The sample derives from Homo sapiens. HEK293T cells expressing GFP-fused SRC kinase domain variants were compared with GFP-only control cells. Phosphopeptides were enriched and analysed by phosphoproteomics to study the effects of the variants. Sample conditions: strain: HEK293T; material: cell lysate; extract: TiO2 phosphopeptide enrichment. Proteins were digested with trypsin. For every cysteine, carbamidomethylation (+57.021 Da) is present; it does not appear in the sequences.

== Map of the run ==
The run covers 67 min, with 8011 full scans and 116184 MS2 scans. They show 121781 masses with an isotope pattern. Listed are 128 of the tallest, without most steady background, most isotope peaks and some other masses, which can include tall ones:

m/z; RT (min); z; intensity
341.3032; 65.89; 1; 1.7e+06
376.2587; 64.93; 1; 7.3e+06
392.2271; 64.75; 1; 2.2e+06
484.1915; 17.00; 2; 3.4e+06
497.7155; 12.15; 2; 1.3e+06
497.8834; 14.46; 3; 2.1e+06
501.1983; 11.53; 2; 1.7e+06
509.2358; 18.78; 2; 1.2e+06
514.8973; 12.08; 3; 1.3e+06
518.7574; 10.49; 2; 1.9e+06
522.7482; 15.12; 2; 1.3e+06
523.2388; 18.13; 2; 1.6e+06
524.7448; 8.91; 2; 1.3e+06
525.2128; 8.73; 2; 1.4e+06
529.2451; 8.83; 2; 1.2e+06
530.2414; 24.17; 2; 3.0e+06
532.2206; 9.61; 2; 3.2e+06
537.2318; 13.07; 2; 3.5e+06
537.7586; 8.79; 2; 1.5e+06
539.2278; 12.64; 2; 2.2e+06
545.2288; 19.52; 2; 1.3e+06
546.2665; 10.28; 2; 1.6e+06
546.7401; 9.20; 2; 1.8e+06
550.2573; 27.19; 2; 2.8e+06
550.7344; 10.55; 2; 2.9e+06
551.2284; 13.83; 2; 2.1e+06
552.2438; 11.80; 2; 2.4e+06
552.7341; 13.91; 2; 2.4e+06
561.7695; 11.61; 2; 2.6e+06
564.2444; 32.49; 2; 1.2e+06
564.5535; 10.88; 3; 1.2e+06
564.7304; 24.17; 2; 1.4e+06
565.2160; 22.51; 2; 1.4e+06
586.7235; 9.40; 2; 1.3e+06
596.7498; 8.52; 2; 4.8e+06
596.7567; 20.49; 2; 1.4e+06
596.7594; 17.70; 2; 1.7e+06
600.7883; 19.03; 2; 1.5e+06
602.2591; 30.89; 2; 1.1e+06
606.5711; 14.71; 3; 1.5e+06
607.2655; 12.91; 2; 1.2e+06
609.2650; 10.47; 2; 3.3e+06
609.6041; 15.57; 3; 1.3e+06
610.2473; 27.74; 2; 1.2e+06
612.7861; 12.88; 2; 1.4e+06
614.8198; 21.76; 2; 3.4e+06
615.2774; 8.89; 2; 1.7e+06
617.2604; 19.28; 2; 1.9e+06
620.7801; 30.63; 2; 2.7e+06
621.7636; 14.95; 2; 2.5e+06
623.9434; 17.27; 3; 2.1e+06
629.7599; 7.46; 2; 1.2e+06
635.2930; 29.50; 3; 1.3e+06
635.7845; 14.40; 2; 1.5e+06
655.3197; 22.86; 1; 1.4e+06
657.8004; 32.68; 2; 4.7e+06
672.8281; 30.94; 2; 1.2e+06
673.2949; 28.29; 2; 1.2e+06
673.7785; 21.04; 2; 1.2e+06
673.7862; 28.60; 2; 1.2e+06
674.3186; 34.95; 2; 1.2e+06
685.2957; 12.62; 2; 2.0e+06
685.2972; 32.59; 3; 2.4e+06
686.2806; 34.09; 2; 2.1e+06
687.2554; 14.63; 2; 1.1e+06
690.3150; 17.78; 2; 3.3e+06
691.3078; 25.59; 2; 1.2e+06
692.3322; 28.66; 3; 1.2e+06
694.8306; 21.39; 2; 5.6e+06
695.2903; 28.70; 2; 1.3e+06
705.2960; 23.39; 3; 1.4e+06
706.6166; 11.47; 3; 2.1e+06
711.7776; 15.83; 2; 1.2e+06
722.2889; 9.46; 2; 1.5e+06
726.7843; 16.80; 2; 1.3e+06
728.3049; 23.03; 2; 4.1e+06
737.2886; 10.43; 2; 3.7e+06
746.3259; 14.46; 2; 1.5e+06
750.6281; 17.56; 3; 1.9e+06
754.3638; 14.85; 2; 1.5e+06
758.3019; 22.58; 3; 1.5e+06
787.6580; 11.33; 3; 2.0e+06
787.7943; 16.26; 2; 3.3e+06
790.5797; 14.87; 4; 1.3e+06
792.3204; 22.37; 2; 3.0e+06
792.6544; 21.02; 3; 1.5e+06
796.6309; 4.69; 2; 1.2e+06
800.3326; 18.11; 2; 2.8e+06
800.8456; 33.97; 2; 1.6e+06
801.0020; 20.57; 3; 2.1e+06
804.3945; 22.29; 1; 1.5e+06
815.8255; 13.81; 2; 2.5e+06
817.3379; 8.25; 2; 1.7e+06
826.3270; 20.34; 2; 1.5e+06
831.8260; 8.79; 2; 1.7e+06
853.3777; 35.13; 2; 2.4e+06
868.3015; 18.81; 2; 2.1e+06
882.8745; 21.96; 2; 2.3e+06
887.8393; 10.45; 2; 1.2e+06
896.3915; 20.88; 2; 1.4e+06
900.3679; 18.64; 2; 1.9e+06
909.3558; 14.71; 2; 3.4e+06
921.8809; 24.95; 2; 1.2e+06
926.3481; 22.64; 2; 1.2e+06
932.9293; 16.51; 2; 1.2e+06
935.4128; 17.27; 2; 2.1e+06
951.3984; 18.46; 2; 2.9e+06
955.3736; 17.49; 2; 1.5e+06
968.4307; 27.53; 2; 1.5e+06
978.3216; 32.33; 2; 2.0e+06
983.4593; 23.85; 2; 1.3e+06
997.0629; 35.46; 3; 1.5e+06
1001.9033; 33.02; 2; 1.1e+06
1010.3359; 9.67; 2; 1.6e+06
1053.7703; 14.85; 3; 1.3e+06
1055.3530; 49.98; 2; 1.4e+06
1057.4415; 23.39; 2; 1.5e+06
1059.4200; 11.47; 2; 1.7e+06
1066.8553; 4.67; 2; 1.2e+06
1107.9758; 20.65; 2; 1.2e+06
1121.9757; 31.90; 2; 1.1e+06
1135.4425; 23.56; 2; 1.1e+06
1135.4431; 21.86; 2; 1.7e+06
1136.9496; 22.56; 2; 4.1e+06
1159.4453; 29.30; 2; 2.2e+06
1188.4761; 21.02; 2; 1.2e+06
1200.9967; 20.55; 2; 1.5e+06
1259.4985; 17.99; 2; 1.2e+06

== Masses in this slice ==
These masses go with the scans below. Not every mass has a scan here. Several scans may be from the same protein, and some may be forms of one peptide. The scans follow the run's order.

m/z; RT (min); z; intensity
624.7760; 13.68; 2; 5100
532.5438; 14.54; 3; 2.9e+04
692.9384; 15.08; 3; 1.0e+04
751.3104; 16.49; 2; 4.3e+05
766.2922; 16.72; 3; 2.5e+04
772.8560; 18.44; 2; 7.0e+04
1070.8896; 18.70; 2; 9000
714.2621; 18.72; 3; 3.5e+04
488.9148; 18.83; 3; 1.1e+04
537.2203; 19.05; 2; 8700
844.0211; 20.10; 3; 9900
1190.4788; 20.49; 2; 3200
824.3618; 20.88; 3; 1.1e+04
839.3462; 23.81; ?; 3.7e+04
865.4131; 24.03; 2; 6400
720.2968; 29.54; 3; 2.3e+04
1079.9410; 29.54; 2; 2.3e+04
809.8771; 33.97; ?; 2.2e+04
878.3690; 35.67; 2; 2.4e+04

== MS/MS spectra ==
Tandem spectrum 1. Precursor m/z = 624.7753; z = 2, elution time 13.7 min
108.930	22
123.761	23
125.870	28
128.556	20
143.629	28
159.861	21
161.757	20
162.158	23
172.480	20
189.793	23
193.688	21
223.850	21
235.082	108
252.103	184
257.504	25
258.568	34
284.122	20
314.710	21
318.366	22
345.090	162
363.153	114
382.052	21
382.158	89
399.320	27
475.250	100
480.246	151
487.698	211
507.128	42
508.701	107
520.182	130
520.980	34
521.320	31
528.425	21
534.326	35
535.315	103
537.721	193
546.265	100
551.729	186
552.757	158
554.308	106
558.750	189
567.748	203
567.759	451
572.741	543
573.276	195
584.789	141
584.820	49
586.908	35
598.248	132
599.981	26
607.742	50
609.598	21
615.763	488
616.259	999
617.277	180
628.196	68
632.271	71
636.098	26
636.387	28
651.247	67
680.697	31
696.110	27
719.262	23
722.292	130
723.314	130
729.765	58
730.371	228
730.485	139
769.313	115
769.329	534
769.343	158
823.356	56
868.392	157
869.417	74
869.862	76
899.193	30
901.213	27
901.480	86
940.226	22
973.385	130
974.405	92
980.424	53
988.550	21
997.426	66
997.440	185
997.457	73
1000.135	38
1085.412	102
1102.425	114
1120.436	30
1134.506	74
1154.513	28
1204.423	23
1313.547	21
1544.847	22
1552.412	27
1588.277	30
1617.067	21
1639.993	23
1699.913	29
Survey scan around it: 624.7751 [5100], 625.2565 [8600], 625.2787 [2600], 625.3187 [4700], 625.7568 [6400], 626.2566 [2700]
Interpreted peaks: 632.271 [y4] | 769.329 [y5 +H] | 868.392 [y6 +V] | 997.440 [y7 +E] | 1134.506 [y8 +H] | 567.748 [y8^2] | 617.277 [b5] | 730.371 [b6 +I] | 973.385 [b7 +Y(ph)] | 1102.425 [b8 +E] | 551.729 [b8^2] | 980.424 [y7-17] | 558.750 [y8-18^2] | 235.082 [b2-17] | 1085.412 [b8-17] | 615.763 [p-18^2] | 616.259 [p-17^2]
Rank 1: NHEVHIY(ph)EK (confidence 0.99)
From: Actin-related protein 2/3 complex subunit 1B (ARPC1B, O15143)

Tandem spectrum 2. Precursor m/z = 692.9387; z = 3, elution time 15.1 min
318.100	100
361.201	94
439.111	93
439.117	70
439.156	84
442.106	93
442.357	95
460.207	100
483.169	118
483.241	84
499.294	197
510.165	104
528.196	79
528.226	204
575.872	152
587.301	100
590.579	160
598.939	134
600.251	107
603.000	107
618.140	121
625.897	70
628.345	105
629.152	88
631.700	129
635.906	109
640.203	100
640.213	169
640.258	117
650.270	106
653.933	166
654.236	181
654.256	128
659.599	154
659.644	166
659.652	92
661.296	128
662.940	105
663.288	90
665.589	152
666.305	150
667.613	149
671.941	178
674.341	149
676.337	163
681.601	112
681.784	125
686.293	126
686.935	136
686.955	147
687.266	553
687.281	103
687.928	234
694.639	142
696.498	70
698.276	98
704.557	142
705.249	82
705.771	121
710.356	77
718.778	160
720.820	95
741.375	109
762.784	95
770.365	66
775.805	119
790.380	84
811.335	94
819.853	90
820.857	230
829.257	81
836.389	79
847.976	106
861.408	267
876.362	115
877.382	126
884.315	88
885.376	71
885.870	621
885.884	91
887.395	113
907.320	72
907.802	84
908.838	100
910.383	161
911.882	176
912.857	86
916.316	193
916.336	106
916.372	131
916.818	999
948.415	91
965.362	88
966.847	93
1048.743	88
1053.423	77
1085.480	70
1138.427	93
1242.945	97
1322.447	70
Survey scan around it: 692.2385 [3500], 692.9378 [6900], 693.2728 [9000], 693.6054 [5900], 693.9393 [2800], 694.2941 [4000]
Interpreted peaks: 361.201 [y3 +DVK] | 587.301 [y5 +PE] | 674.341 [y6 +S] | 819.853 [y13^2] | 885.376 [y14^2 +M] | 590.579 [y14^3] | 439.111 [b3 +CM(ox)M] | 916.316 [b14^2] | 775.805 [y12-17^2] | 811.335 [y13-17^2] | 876.362 [y14-18^2] | 907.320 [b14-18^2] | 907.802 [b14-17^2] | 686.935 [p-18^3] | 687.266 [p-17^3] | 885.884 [y14^2 13C]
Rank 1: CM(ox)MAQY(ph)NRHDSPEDVK (confidence 0.65); or CMM(ox)AQY(ph)NRHDSPEDVK (confidence 0.20)
These differ only in where the modification sits.
From: Stress-induced-phosphoprotein 1 (STIP1, P31948)

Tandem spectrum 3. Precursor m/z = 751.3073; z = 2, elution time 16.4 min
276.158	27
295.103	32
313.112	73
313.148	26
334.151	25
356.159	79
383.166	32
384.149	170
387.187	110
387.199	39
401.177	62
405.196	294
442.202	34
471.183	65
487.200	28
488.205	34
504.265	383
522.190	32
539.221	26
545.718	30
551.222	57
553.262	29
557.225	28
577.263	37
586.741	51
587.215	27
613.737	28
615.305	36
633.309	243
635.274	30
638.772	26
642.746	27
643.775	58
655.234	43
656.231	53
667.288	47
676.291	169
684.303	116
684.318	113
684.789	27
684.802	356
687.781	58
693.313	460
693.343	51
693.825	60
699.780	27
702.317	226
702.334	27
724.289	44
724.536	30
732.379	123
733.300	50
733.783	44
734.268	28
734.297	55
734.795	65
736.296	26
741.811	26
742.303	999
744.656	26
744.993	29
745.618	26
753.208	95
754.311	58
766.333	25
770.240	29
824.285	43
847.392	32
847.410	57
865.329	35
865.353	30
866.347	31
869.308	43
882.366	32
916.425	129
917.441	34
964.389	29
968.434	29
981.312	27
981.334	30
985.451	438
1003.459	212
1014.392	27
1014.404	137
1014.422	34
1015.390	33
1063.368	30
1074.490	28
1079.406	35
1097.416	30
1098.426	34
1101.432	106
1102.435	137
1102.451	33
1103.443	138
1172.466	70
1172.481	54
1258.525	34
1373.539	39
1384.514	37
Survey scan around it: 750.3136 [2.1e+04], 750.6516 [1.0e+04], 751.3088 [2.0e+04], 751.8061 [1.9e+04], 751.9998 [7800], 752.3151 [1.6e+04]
Interpreted peaks: 276.158 [y2 +EK] | 405.196 [y3 +E] | 504.265 [y4 +V] | 633.309 [y5 +E] | 732.379 [y6 +V] | 847.410 [y7 +D] | 1014.404 [y8 +S(ph)] | 1101.432 [y9 +S] | 551.222 [y9^2] | 1172.466 [y10 +A] | 586.741 [y10^2] | 1373.539 [y12 +SN] | 401.177 [b4] | 488.205 [b5 +S] | 770.240 [b7 +S(ph)D] | 869.308 [b8 +V] | 1097.416 [b10 +EV] | 387.187 [y3-18] | 615.305 [y5-18] | 916.425 [y8-98] | 1003.459 [y9-98] | 1074.490 [y10-98] | 313.112 [b3-17] | 383.166 [b4-18] | 384.149 [b4-17] | 471.183 [b5-17] | 557.225 [b6-98] | 753.208 [b7-17] | 981.312 [b9-17] | 1079.406 [b10-18] | 702.317 [p-98^2] | 742.303 [p-18^2] | 487.200 [int(EVEE)] | 1098.426 [b10 13C] | 1102.435 [y9 13C] | 1103.443 [y9 13C2]
Rank 1: QSNASS(ph)DVEVEEK (confidence 0.99)
From: PC4 and SFRS1-interacting protein (PSIP1, O75475)

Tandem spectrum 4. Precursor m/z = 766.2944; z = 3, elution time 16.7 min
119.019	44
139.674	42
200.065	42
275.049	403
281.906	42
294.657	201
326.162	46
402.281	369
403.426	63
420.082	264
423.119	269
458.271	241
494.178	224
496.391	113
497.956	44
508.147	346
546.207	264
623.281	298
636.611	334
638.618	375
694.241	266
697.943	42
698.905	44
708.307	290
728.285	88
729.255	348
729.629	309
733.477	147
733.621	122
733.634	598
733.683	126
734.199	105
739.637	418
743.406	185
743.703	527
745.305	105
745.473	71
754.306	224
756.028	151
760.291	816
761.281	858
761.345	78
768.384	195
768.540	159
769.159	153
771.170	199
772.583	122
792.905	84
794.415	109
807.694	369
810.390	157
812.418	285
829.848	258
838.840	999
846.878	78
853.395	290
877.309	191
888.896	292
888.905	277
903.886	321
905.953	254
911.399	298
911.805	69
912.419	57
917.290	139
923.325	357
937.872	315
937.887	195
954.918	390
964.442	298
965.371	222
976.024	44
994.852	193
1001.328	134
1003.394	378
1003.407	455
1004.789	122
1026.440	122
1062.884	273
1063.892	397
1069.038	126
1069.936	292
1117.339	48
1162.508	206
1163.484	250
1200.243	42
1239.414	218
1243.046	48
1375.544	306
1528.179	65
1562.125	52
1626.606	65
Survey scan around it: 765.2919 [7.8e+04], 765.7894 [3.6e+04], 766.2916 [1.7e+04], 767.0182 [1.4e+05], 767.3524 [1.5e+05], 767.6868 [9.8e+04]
Interpreted peaks: 402.281 [y3 +VKR] | 743.406 [y6 +PED] | 937.887 [y14^2] | 1003.407 [y15^2 +M] | 423.119 [b3 +CMM] | 694.241 [b10^2] | 812.418 [y7-98] | 708.307 [y11-17^2] | 888.896 [y14-98^2] | 733.634 [p-98^3] | 760.291 [p-18^3]
Rank 1: CMMAQY(ph)NRHDS(ph)PEDVKR (confidence 0.90)
From: Stress-induced-phosphoprotein 1 (STIP1, P31948)

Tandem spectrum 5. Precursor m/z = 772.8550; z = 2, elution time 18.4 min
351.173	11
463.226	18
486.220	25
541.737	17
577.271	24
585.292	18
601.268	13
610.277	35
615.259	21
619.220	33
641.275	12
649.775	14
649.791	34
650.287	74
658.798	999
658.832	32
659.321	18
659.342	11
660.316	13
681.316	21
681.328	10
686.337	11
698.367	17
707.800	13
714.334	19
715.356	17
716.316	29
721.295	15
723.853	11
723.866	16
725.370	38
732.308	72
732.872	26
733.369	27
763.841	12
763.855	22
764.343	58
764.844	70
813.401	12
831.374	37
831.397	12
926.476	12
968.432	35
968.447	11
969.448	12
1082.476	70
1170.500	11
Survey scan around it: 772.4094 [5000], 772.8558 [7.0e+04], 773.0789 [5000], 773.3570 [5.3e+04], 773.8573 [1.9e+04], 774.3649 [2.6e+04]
Interpreted peaks: 619.220 [y4] | 732.308 [y5 +L] | 831.374 [y6 +V] | 968.432 [y7 +H] | 1082.476 [y8 +N] | 541.737 [y8^2] | 610.277 [y9^2 +H] | 658.798 [y10^2 +P] | 716.316 [y11^2 +D] | 463.226 [b4] | 577.271 [b5 +N] | 714.334 [b6 +H] | 813.401 [b7 +V] | 926.476 [b8 +L] | 601.268 [y9-18^2] | 649.791 [y10-18^2] | 650.287 [y10-17^2] | 707.800 [y11-17^2] | 686.337 [a6] | 723.866 [p-98^2] | 763.855 [p-18^2] | 764.343 [p-17^2] | 486.220 [int(PHNH)] | 585.292 [int(PHNHV)] | 698.367 [int(PHNHVL)] | 764.844 [p-17^2 13C]
Rank 1: LDPHNHVLY(ph)SNR (confidence 0.99)
From: Stress-induced-phosphoprotein 1 (STIP1, P31948)

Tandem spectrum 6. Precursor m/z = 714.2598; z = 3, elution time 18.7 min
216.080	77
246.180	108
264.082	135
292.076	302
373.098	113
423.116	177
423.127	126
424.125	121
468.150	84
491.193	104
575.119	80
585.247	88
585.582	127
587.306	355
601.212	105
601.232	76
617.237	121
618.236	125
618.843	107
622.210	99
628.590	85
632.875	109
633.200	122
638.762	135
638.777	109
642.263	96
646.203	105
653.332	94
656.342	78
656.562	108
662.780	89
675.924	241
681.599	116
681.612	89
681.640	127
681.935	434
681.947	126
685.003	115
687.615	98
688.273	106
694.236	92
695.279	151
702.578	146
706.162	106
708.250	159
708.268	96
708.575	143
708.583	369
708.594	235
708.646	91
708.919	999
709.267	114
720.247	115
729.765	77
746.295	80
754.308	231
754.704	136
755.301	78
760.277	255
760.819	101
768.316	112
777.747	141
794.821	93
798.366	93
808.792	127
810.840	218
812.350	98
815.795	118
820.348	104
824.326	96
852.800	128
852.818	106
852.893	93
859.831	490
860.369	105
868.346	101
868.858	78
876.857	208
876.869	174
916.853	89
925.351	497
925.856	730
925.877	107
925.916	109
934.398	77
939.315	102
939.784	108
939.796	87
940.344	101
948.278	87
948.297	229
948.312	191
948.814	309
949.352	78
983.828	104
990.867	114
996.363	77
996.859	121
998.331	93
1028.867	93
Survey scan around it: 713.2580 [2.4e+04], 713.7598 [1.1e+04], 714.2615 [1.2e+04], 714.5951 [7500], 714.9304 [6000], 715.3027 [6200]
Compared with scan 4, this peptide measures about 156.10 Da lighter. Shared peaks include scan 4's b3 and b10^2. Shifted by that mass, divided by the ion's charge: scan 4's y3 to 246.180 (y2 here), y6 to 587.306 (y5 here), y14^2 to 859.831 (y13^2 here), y15^2 to 925.351 (y14^2 here).
Interpreted peaks: 246.180 [y2 +VK] | 587.306 [y5 +PED] | 754.308 [y6 +S(ph)] | 638.762 [y10^2] | 760.277 [y11^2 +Y(ph)] | 824.326 [y12^2 +Q] | 859.831 [y13^2 +A] | 925.351 [y14^2 +M] | 617.237 [y14^3] | 990.867 [y15^2 +M] | 292.076 [b2 +CM] | 423.116 [b3 +M] | 622.210 [b5 +AQ] | 694.236 [b10^2] | 777.747 [b11^2 +S(ph)] | 948.297 [b14^2 +PED] | 815.795 [y12-17^2] | 810.840 [y13-98^2] | 916.853 [y14-17^2] | 939.784 [b14-17^2] | 264.082 [a2] | 681.599 [p-98^3] | 708.250 [p-18^3] | 708.583 [p-17^3] | 925.856 [y14^2 13C]
Rank 1: CMMAQY(ph)NRHDS(ph)PEDVK (confidence 0.99)
From: Stress-induced-phosphoprotein 1 (STIP1, P31948)

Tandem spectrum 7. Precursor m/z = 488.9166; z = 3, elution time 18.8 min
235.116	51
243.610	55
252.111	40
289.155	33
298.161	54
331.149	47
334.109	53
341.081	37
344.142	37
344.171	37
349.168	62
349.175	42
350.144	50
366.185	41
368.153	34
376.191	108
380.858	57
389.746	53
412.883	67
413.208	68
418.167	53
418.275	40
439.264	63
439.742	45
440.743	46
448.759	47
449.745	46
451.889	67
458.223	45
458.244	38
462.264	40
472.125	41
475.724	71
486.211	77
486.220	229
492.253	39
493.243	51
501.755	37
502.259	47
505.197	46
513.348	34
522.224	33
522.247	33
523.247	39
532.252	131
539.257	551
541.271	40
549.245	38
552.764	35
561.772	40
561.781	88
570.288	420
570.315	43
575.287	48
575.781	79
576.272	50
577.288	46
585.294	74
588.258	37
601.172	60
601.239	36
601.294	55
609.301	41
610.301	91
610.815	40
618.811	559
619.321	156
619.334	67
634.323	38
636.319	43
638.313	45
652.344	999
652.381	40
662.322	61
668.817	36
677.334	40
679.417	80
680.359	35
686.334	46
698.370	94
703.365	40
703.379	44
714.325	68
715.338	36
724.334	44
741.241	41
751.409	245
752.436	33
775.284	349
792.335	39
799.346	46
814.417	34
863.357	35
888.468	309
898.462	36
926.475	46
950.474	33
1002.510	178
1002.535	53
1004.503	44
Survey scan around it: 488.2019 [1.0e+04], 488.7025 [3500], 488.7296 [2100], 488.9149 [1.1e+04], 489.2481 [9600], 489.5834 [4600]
Relative to scan 5, this peptide measures about 79.97 Da lighter. The peaks in common include scan 5's b6 and b8. Moved by the same mass: scan 5's y4 to 539.257, y5 to 652.344, y6 to 751.409, y7 to 888.468, y8 to 1002.510.
Interpreted peaks: 376.191 [y3 +SNR] | 539.257 [y4 +Y] | 652.344 [y5 +L] | 751.409 [y6 +V] | 888.468 [y7 +H] | 1002.510 [y8 +N] | 501.755 [y8^2] | 570.288 [y9^2 +H] | 618.811 [y10^2 +P] | 714.325 [b6] | 926.475 [b8 +VL] | 522.224 [y4-17] | 634.323 [y5-18] | 493.243 [y8-17^2] | 561.772 [y9-17^2] | 610.301 [y10-17^2] | 686.334 [a6] | 252.111 [int(HN)] | 350.144 [int(DPH)] | 486.220 [int(PHNH)] | 698.370 [int(PHNHVL)] | 502.259 [y8^2 13C]
Rank 1: LDPHNHVLYSNR (confidence 0.99)
From: Stress-induced-phosphoprotein 1 (STIP1, P31948)

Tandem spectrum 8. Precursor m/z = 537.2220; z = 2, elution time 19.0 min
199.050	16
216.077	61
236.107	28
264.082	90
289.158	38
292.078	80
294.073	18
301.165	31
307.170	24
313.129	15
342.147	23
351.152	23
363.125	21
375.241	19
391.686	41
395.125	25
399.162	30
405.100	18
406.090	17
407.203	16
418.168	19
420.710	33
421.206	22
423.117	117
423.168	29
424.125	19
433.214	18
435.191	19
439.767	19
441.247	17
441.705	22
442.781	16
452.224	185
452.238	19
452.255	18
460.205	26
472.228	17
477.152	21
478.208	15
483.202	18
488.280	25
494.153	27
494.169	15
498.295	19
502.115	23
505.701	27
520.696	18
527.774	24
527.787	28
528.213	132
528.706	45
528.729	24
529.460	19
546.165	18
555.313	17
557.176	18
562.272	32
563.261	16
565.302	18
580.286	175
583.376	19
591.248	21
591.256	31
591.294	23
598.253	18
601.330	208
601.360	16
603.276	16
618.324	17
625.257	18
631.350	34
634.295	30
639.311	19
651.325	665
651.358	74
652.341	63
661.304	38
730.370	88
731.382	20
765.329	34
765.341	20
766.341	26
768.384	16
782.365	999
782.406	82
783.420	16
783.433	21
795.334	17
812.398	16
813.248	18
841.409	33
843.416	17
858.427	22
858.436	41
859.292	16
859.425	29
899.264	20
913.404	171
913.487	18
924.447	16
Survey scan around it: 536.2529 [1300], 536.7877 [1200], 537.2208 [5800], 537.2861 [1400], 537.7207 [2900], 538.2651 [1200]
Against scan 6, the neutral mass is about 1067.33 Da lighter. Recurring here: scan 6's b2 and b3. Shifted by that mass, divided by the ion's charge: that scan's y14^2 to 391.686 (y6^2 here).
Interpreted peaks: 289.158 [y2 +NR] | 452.224 [y3 +Y] | 580.286 [y4 +Q] | 651.325 [y5 +A] | 782.365 [y6 +M] | 391.686 [y6^2] | 913.404 [y7 +M] | 292.078 [b2 +CM] | 423.117 [b3 +M] | 494.153 [b4 +A] | 435.191 [y3-17] | 562.272 [y4-18] | 563.261 [y4-17] | 634.295 [y5-17] | 765.329 [y6-17] | 264.082 [a2] | 395.125 [a3] | 528.213 [p-18^2] | 528.706 [p-17^2]
Rank 1: CMMAQYNR (confidence 0.99)
From: Stress-induced-phosphoprotein 1 (STIP1, P31948)

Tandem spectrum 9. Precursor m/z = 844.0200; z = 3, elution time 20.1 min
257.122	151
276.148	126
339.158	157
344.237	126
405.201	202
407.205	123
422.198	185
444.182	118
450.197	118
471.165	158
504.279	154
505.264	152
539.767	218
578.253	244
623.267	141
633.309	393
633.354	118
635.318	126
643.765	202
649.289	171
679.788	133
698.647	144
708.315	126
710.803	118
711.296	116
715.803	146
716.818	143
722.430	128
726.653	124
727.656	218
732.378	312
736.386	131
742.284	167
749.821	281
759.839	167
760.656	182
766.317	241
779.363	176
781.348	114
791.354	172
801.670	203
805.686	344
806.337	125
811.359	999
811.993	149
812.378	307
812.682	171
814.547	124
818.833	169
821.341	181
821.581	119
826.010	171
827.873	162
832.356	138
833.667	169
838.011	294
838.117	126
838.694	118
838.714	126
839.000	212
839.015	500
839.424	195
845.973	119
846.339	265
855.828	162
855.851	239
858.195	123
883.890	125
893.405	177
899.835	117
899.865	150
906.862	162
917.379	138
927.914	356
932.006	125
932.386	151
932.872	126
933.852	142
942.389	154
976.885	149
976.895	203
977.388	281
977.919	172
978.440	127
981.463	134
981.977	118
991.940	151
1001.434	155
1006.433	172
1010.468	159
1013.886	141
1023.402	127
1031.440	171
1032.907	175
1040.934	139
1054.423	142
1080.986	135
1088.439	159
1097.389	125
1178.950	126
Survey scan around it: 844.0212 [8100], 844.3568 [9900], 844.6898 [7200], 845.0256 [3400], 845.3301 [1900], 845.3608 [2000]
Relative to scan 3, this peptide measures about 1028.44 Da heavier. Shared peaks include scan 3's y3, y5 and y6.
Interpreted peaks: 405.201 [y3 +EEK] | 633.309 [y5 +EV] | 732.378 [y6 +V] | 643.765 [y11^2] | 976.895 [y17^2] | 1040.934 [y18^2 +Q] | 450.197 [b4] | 578.253 [b5 +Q] | 649.289 [b6 +A] | 679.788 [b12^2] | 899.835 [b16^2] | 1013.886 [b18^2 +VE] | 806.337 [y14-98^2] | 846.339 [y14-18^2] | 932.386 [y16-18^2] | 932.872 [y16-17^2] | 927.914 [y17-98^2] | 991.940 [y18-98^2] | 749.821 [b14-98^2] | 1054.423 [b19-18^2] | 811.359 [p-98^3] | 838.011 [p-18^3] | 977.388 [y17^2 13C]
Rank 1: FSSQQAATKQS(ph)NAS(ph)SDVEVEEK (confidence 0.50); or FSSQQAATKQS(ph)NASS(ph)DVEVEEK (confidence 0.20); or FSSQQAATKQSNAS(ph)S(ph)DVEVEEK (confidence 0.20)
These differ only in where the modification sits.
From: PC4 and SFRS1-interacting protein (PSIP1, O75475)

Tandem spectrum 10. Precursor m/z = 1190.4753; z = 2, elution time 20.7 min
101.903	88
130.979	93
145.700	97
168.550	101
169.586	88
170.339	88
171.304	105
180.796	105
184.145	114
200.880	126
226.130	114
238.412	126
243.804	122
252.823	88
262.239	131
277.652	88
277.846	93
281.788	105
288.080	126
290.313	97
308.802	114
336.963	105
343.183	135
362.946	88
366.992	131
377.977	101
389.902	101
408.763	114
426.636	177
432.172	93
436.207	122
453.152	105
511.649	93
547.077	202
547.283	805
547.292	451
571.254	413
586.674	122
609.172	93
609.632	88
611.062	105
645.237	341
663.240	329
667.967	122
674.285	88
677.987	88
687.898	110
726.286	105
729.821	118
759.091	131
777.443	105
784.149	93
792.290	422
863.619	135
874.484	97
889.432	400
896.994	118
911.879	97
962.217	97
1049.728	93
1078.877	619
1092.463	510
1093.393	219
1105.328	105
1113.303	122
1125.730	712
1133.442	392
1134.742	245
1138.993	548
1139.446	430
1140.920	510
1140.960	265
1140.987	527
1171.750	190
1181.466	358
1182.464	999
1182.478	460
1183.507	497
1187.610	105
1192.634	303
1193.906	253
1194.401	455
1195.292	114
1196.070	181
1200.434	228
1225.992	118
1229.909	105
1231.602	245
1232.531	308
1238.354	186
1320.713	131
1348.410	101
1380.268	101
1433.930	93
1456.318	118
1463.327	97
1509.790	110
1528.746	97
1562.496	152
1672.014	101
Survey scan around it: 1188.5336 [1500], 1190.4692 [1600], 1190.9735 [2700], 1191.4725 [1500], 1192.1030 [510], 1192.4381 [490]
Interpreted peaks: 547.283 [y6] | 889.432 [y9 +ENV] | 663.240 [b6] | 792.290 [b7 +E] | 645.237 [b6-18] | 1181.466 [p-18^2]
Rank 1: TSTEDEEPTEEY(ph)ENVGNAASK (confidence 0.55)
From: Zinc finger protein 62 homolog (ZFP62, Q8NB50), if the peptide is right

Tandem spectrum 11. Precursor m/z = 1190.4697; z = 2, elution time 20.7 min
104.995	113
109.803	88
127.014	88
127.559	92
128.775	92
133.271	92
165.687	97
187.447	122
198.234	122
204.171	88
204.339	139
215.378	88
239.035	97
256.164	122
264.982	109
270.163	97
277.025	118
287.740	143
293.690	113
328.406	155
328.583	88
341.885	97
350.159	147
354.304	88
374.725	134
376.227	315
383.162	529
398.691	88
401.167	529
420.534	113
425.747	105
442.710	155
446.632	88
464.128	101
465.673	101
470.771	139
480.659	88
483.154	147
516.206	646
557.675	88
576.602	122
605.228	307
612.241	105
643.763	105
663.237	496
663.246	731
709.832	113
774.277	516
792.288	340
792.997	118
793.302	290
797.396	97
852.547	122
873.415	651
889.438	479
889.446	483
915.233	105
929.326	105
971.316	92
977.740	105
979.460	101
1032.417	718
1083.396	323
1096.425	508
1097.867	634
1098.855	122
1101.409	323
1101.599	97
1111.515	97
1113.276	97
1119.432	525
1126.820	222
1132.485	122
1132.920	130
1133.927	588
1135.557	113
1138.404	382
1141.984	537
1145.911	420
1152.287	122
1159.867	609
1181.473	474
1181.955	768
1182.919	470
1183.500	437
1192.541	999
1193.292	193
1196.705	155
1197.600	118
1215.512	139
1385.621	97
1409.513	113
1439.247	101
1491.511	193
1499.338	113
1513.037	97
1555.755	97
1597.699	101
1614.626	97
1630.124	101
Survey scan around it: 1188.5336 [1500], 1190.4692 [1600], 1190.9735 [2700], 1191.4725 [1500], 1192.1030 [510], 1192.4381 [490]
Interpreted peaks: 889.438 [y9] | 1096.425 [y19^2] | 663.246 [b6] | 792.288 [b7 +E] | 1119.432 [b10 +PTE] | 1491.511 [b12 +EY(ph)] | 401.167 [b4-18] | 774.277 [b7-18] | 1101.409 [b10-18] | 1181.473 [p-18^2] | 1181.955 [p-17^2]
Rank 1: TSTEDEEPTEEY(ph)ENVGNAASK (confidence 0.90)
From: Zinc finger protein 62 homolog (ZFP62, Q8NB50)

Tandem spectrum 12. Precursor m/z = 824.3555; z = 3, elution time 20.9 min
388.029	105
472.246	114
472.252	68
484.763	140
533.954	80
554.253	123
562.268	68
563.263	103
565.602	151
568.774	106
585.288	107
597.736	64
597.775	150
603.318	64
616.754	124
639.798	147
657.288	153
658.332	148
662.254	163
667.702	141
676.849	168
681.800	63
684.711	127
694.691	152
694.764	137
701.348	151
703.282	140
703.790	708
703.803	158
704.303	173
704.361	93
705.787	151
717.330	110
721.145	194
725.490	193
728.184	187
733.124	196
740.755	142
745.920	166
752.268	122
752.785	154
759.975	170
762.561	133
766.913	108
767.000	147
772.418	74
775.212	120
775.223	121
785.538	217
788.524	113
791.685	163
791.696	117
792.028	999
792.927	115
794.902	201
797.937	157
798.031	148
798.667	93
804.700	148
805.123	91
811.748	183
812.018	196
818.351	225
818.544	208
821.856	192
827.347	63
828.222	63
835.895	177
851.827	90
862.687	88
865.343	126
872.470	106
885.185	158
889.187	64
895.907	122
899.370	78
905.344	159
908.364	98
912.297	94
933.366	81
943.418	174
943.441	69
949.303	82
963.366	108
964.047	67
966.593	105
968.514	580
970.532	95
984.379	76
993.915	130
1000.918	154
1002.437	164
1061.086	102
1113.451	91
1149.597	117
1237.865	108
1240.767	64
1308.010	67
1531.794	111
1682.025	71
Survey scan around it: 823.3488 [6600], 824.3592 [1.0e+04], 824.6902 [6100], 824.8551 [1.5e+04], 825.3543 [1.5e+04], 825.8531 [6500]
Interpreted peaks: 472.252 [y4] | 968.514 [y9] | 484.763 [y9^2] | 993.915 [y17^2] | 597.736 [b11^2] | 752.268 [b13^2 +QT(ph)] | 1113.451 [b20^2] | 703.282 [b13-98^2] | 791.696 [p-98^3] | 818.351 [p-18^3]
Rank 1: SSPVNNHHS(ph)PGQT(ph)PTLGQPEAR (confidence 0.45); or SS(ph)PVNNHHS(ph)PGQTPTLGQPEAR (confidence 0.05)
These differ only in where the modification sits.
From: Centrosomal protein of 170 kDa (CEP170, Q5SW79) (or a close relative), if the peptide is right

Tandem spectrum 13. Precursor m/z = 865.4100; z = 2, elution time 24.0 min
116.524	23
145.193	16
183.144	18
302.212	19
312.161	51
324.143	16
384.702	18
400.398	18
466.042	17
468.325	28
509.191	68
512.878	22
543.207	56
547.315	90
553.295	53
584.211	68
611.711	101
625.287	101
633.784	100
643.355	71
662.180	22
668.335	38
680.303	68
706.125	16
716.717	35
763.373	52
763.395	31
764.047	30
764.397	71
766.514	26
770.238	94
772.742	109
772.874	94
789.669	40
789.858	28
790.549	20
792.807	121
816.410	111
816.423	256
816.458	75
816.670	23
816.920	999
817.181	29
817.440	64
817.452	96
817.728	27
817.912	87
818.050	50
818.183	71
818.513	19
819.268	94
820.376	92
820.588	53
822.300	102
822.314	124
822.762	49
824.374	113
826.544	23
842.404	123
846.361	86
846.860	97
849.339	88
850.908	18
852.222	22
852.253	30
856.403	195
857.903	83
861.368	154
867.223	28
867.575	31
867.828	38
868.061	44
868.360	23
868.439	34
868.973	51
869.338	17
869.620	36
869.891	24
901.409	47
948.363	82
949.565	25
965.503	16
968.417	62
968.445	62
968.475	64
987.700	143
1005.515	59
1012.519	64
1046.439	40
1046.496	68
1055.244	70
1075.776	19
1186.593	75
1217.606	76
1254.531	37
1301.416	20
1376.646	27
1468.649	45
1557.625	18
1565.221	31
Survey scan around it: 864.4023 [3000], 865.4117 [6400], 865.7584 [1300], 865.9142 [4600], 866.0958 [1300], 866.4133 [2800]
Interpreted peaks: 547.315 [y5] | 763.395 [y7 +SE] | 680.303 [y12^2] | 1254.531 [b12] | 1468.649 [b14 +TI] | 816.423 [p-98^2] | 856.403 [p-18^2]
Rank 1: LGSLSARS(ph)DSEATISR (confidence 0.45); or LGSLS(ph)ARSDSEATISR (confidence 0.40)
These differ only in where the modification sits.
From: Centrosomal protein of 170 kDa (CEP170, Q5SW79)

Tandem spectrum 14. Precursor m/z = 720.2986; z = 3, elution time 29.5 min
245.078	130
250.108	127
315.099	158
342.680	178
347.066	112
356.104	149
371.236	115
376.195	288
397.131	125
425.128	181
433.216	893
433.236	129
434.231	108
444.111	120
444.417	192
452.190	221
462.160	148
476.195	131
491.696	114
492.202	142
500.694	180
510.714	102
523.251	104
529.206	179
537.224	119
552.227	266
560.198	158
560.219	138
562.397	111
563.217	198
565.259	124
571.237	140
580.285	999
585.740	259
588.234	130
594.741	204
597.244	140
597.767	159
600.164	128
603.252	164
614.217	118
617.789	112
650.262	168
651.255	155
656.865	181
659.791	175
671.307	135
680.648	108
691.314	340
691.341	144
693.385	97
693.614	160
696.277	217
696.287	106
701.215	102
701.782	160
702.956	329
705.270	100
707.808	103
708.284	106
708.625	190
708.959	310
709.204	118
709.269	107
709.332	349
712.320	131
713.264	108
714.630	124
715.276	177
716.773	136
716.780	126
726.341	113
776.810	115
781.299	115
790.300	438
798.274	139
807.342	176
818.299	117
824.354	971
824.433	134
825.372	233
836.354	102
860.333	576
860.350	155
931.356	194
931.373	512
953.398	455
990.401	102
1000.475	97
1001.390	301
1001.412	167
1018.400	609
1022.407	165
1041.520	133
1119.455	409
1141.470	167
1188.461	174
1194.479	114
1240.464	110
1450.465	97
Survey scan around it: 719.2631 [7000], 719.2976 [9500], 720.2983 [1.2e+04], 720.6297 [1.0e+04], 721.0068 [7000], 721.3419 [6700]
Interpreted peaks: 376.195 [y3 +SNR] | 433.216 [y4 +G] | 580.285 [y5 +F] | 709.332 [y6 +E] | 824.354 [y7 +D] | 953.398 [y8 +E] | 1141.470 [y10 +TS] | 571.237 [y10^2] | 860.333 [b6] | 931.373 [b7 +A] | 1018.400 [b8 +S] | 1119.455 [b9 +T] | 790.300 [b13^2] | 691.314 [y6-18] | 1022.407 [y9-18] | 500.694 [b8-18^2] | 1188.461 [b10-18] | 594.741 [b10-18^2] | 716.773 [b12-18^2] | 781.299 [b13-18^2] | 245.078 [int(ED)]
Rank 1: RFPTDY(ph)ASTSEDEFGSNR (confidence 0.99)
From: Centrosomal protein of 170 kDa (CEP170, Q5SW79)

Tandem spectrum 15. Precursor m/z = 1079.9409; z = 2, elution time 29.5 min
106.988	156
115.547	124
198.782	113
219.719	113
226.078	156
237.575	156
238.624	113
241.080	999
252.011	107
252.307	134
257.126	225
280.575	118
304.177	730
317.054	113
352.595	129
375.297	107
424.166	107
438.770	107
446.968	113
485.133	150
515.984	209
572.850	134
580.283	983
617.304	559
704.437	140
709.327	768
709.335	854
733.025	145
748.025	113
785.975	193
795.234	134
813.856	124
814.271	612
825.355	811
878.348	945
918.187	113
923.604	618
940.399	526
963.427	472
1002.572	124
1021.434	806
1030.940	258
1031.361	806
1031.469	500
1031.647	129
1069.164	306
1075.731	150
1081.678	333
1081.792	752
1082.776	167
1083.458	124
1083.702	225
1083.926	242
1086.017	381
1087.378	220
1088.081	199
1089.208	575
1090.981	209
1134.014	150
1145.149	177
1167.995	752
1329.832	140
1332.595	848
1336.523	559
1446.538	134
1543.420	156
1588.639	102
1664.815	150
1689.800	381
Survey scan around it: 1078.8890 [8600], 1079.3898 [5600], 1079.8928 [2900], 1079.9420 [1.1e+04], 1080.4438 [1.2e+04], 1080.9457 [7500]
Interpreted peaks: 580.283 [y5] | 709.327 [y6 +E] | 304.177 [b2 +RF] | 617.304 [b5 +PTD] | 1030.940 [p-98^2]
Rank 1: RFPTDY(ph)ASTSEDEFGSNR (confidence 0.35); or RFPTDYAS(ph)TSEDEFGSNR (confidence 0.15); or RFPTDYASTS(ph)EDEFGSNR (confidence 0.05)
These differ only in where the modification sits.
From: Centrosomal protein of 170 kDa (CEP170, Q5SW79), if the peptide is right

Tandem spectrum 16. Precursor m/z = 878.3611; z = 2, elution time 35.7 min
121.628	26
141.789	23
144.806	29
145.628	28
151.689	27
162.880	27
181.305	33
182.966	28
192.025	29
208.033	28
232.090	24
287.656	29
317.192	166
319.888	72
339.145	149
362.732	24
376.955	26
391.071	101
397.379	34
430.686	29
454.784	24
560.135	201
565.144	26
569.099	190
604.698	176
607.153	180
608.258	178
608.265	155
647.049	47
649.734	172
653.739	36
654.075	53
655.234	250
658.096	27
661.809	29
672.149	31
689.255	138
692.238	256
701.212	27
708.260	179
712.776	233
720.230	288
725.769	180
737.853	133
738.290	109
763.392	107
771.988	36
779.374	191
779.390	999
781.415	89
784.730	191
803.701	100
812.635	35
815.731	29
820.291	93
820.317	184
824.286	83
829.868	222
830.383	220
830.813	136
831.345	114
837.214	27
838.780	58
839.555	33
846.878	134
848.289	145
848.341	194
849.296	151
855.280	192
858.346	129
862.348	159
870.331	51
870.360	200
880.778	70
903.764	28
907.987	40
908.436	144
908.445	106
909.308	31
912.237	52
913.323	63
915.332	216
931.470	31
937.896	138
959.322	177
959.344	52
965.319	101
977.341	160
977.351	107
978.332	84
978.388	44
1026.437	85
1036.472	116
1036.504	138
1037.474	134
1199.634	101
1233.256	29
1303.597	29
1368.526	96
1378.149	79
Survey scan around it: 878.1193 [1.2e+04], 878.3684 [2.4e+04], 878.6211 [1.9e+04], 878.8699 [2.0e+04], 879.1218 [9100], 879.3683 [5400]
Interpreted peaks: 317.192 [y3 +AAR] | 779.390 [y7] | 908.436 [y8 +E] | 1036.472 [y9 +Q] | 391.071 [b2 +M(ox)Y(ph)] | 607.153 [b4 +TD] | 720.230 [b5 +I] | 848.289 [b6 +Q] | 977.341 [b7 +E] | 959.322 [b7-18] | 692.238 [a5] | 820.291 [a6] | 849.296 [b6 13C] | 1037.474 [y9 13C]
Rank 1: M(ox)Y(ph)TDIQEPMFSAAR (confidence 0.90)
From: Ubiquilin-4 (UBQLN4, Q9NRR5)

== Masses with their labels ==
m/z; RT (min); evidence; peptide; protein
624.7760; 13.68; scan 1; NHEVHIY(ph)EK; ARPC1B
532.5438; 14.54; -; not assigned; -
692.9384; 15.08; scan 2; CM(ox)MAQY(ph)NRHDSPEDVK (site uncertain); STIP1
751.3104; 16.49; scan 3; QSNASS(ph)DVEVEEK; PSIP1
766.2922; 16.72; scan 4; CMMAQY(ph)NRHDS(ph)PEDVKR; STIP1
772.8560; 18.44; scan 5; LDPHNHVLY(ph)SNR; STIP1
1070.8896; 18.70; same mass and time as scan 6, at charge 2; CMMAQY(ph)NRHDS(ph)PEDVK; STIP1
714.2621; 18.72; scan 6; CMMAQY(ph)NRHDS(ph)PEDVK; STIP1
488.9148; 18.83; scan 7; LDPHNHVLYSNR; STIP1
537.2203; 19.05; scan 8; CMMAQYNR; STIP1
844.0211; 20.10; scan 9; FSSQQAATKQS(ph)NAS(ph)SDVEVEEK (site uncertain); PSIP1
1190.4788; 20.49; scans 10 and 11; TSTEDEEPTEEY(ph)ENVGNAASK; ZFP62
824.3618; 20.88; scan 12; SSPVNNHHS(ph)PGQT(ph)PTLGQPEAR (only a guess); CEP170 (or a close relative), if the peptide is right
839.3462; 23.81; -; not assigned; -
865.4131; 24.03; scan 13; LGSLSARS(ph)DSEATISR (site uncertain); CEP170
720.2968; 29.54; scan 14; RFPTDY(ph)ASTSEDEFGSNR; CEP170
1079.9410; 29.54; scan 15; RFPTDY(ph)ASTSEDEFGSNR (only a guess); CEP170, if the peptide is right
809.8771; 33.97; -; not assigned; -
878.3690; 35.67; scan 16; M(ox)Y(ph)TDIQEPMFSAAR; UBQLN4

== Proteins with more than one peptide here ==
- Scans 2, 4, 5, 6, 7 and 8: 4 peptides of Stress-induced-phosphoprotein 1 (STIP1, P31948). These scans cover residues 33-44 and 471-487 of its 543 residues.
- Scans 3 and 9: 2 peptides of PC4 and SFRS1-interacting protein (PSIP1, O75475). These scans cover residues 92-113 of its 530 residues.
- Scans 13 and 14: 2 peptides of Centrosomal protein of 170 kDa (CEP170, Q5SW79). These scans cover residues 1158-1173 and 1232-1249 of its 1584 residues. Scans 12 and 15 may belong here too.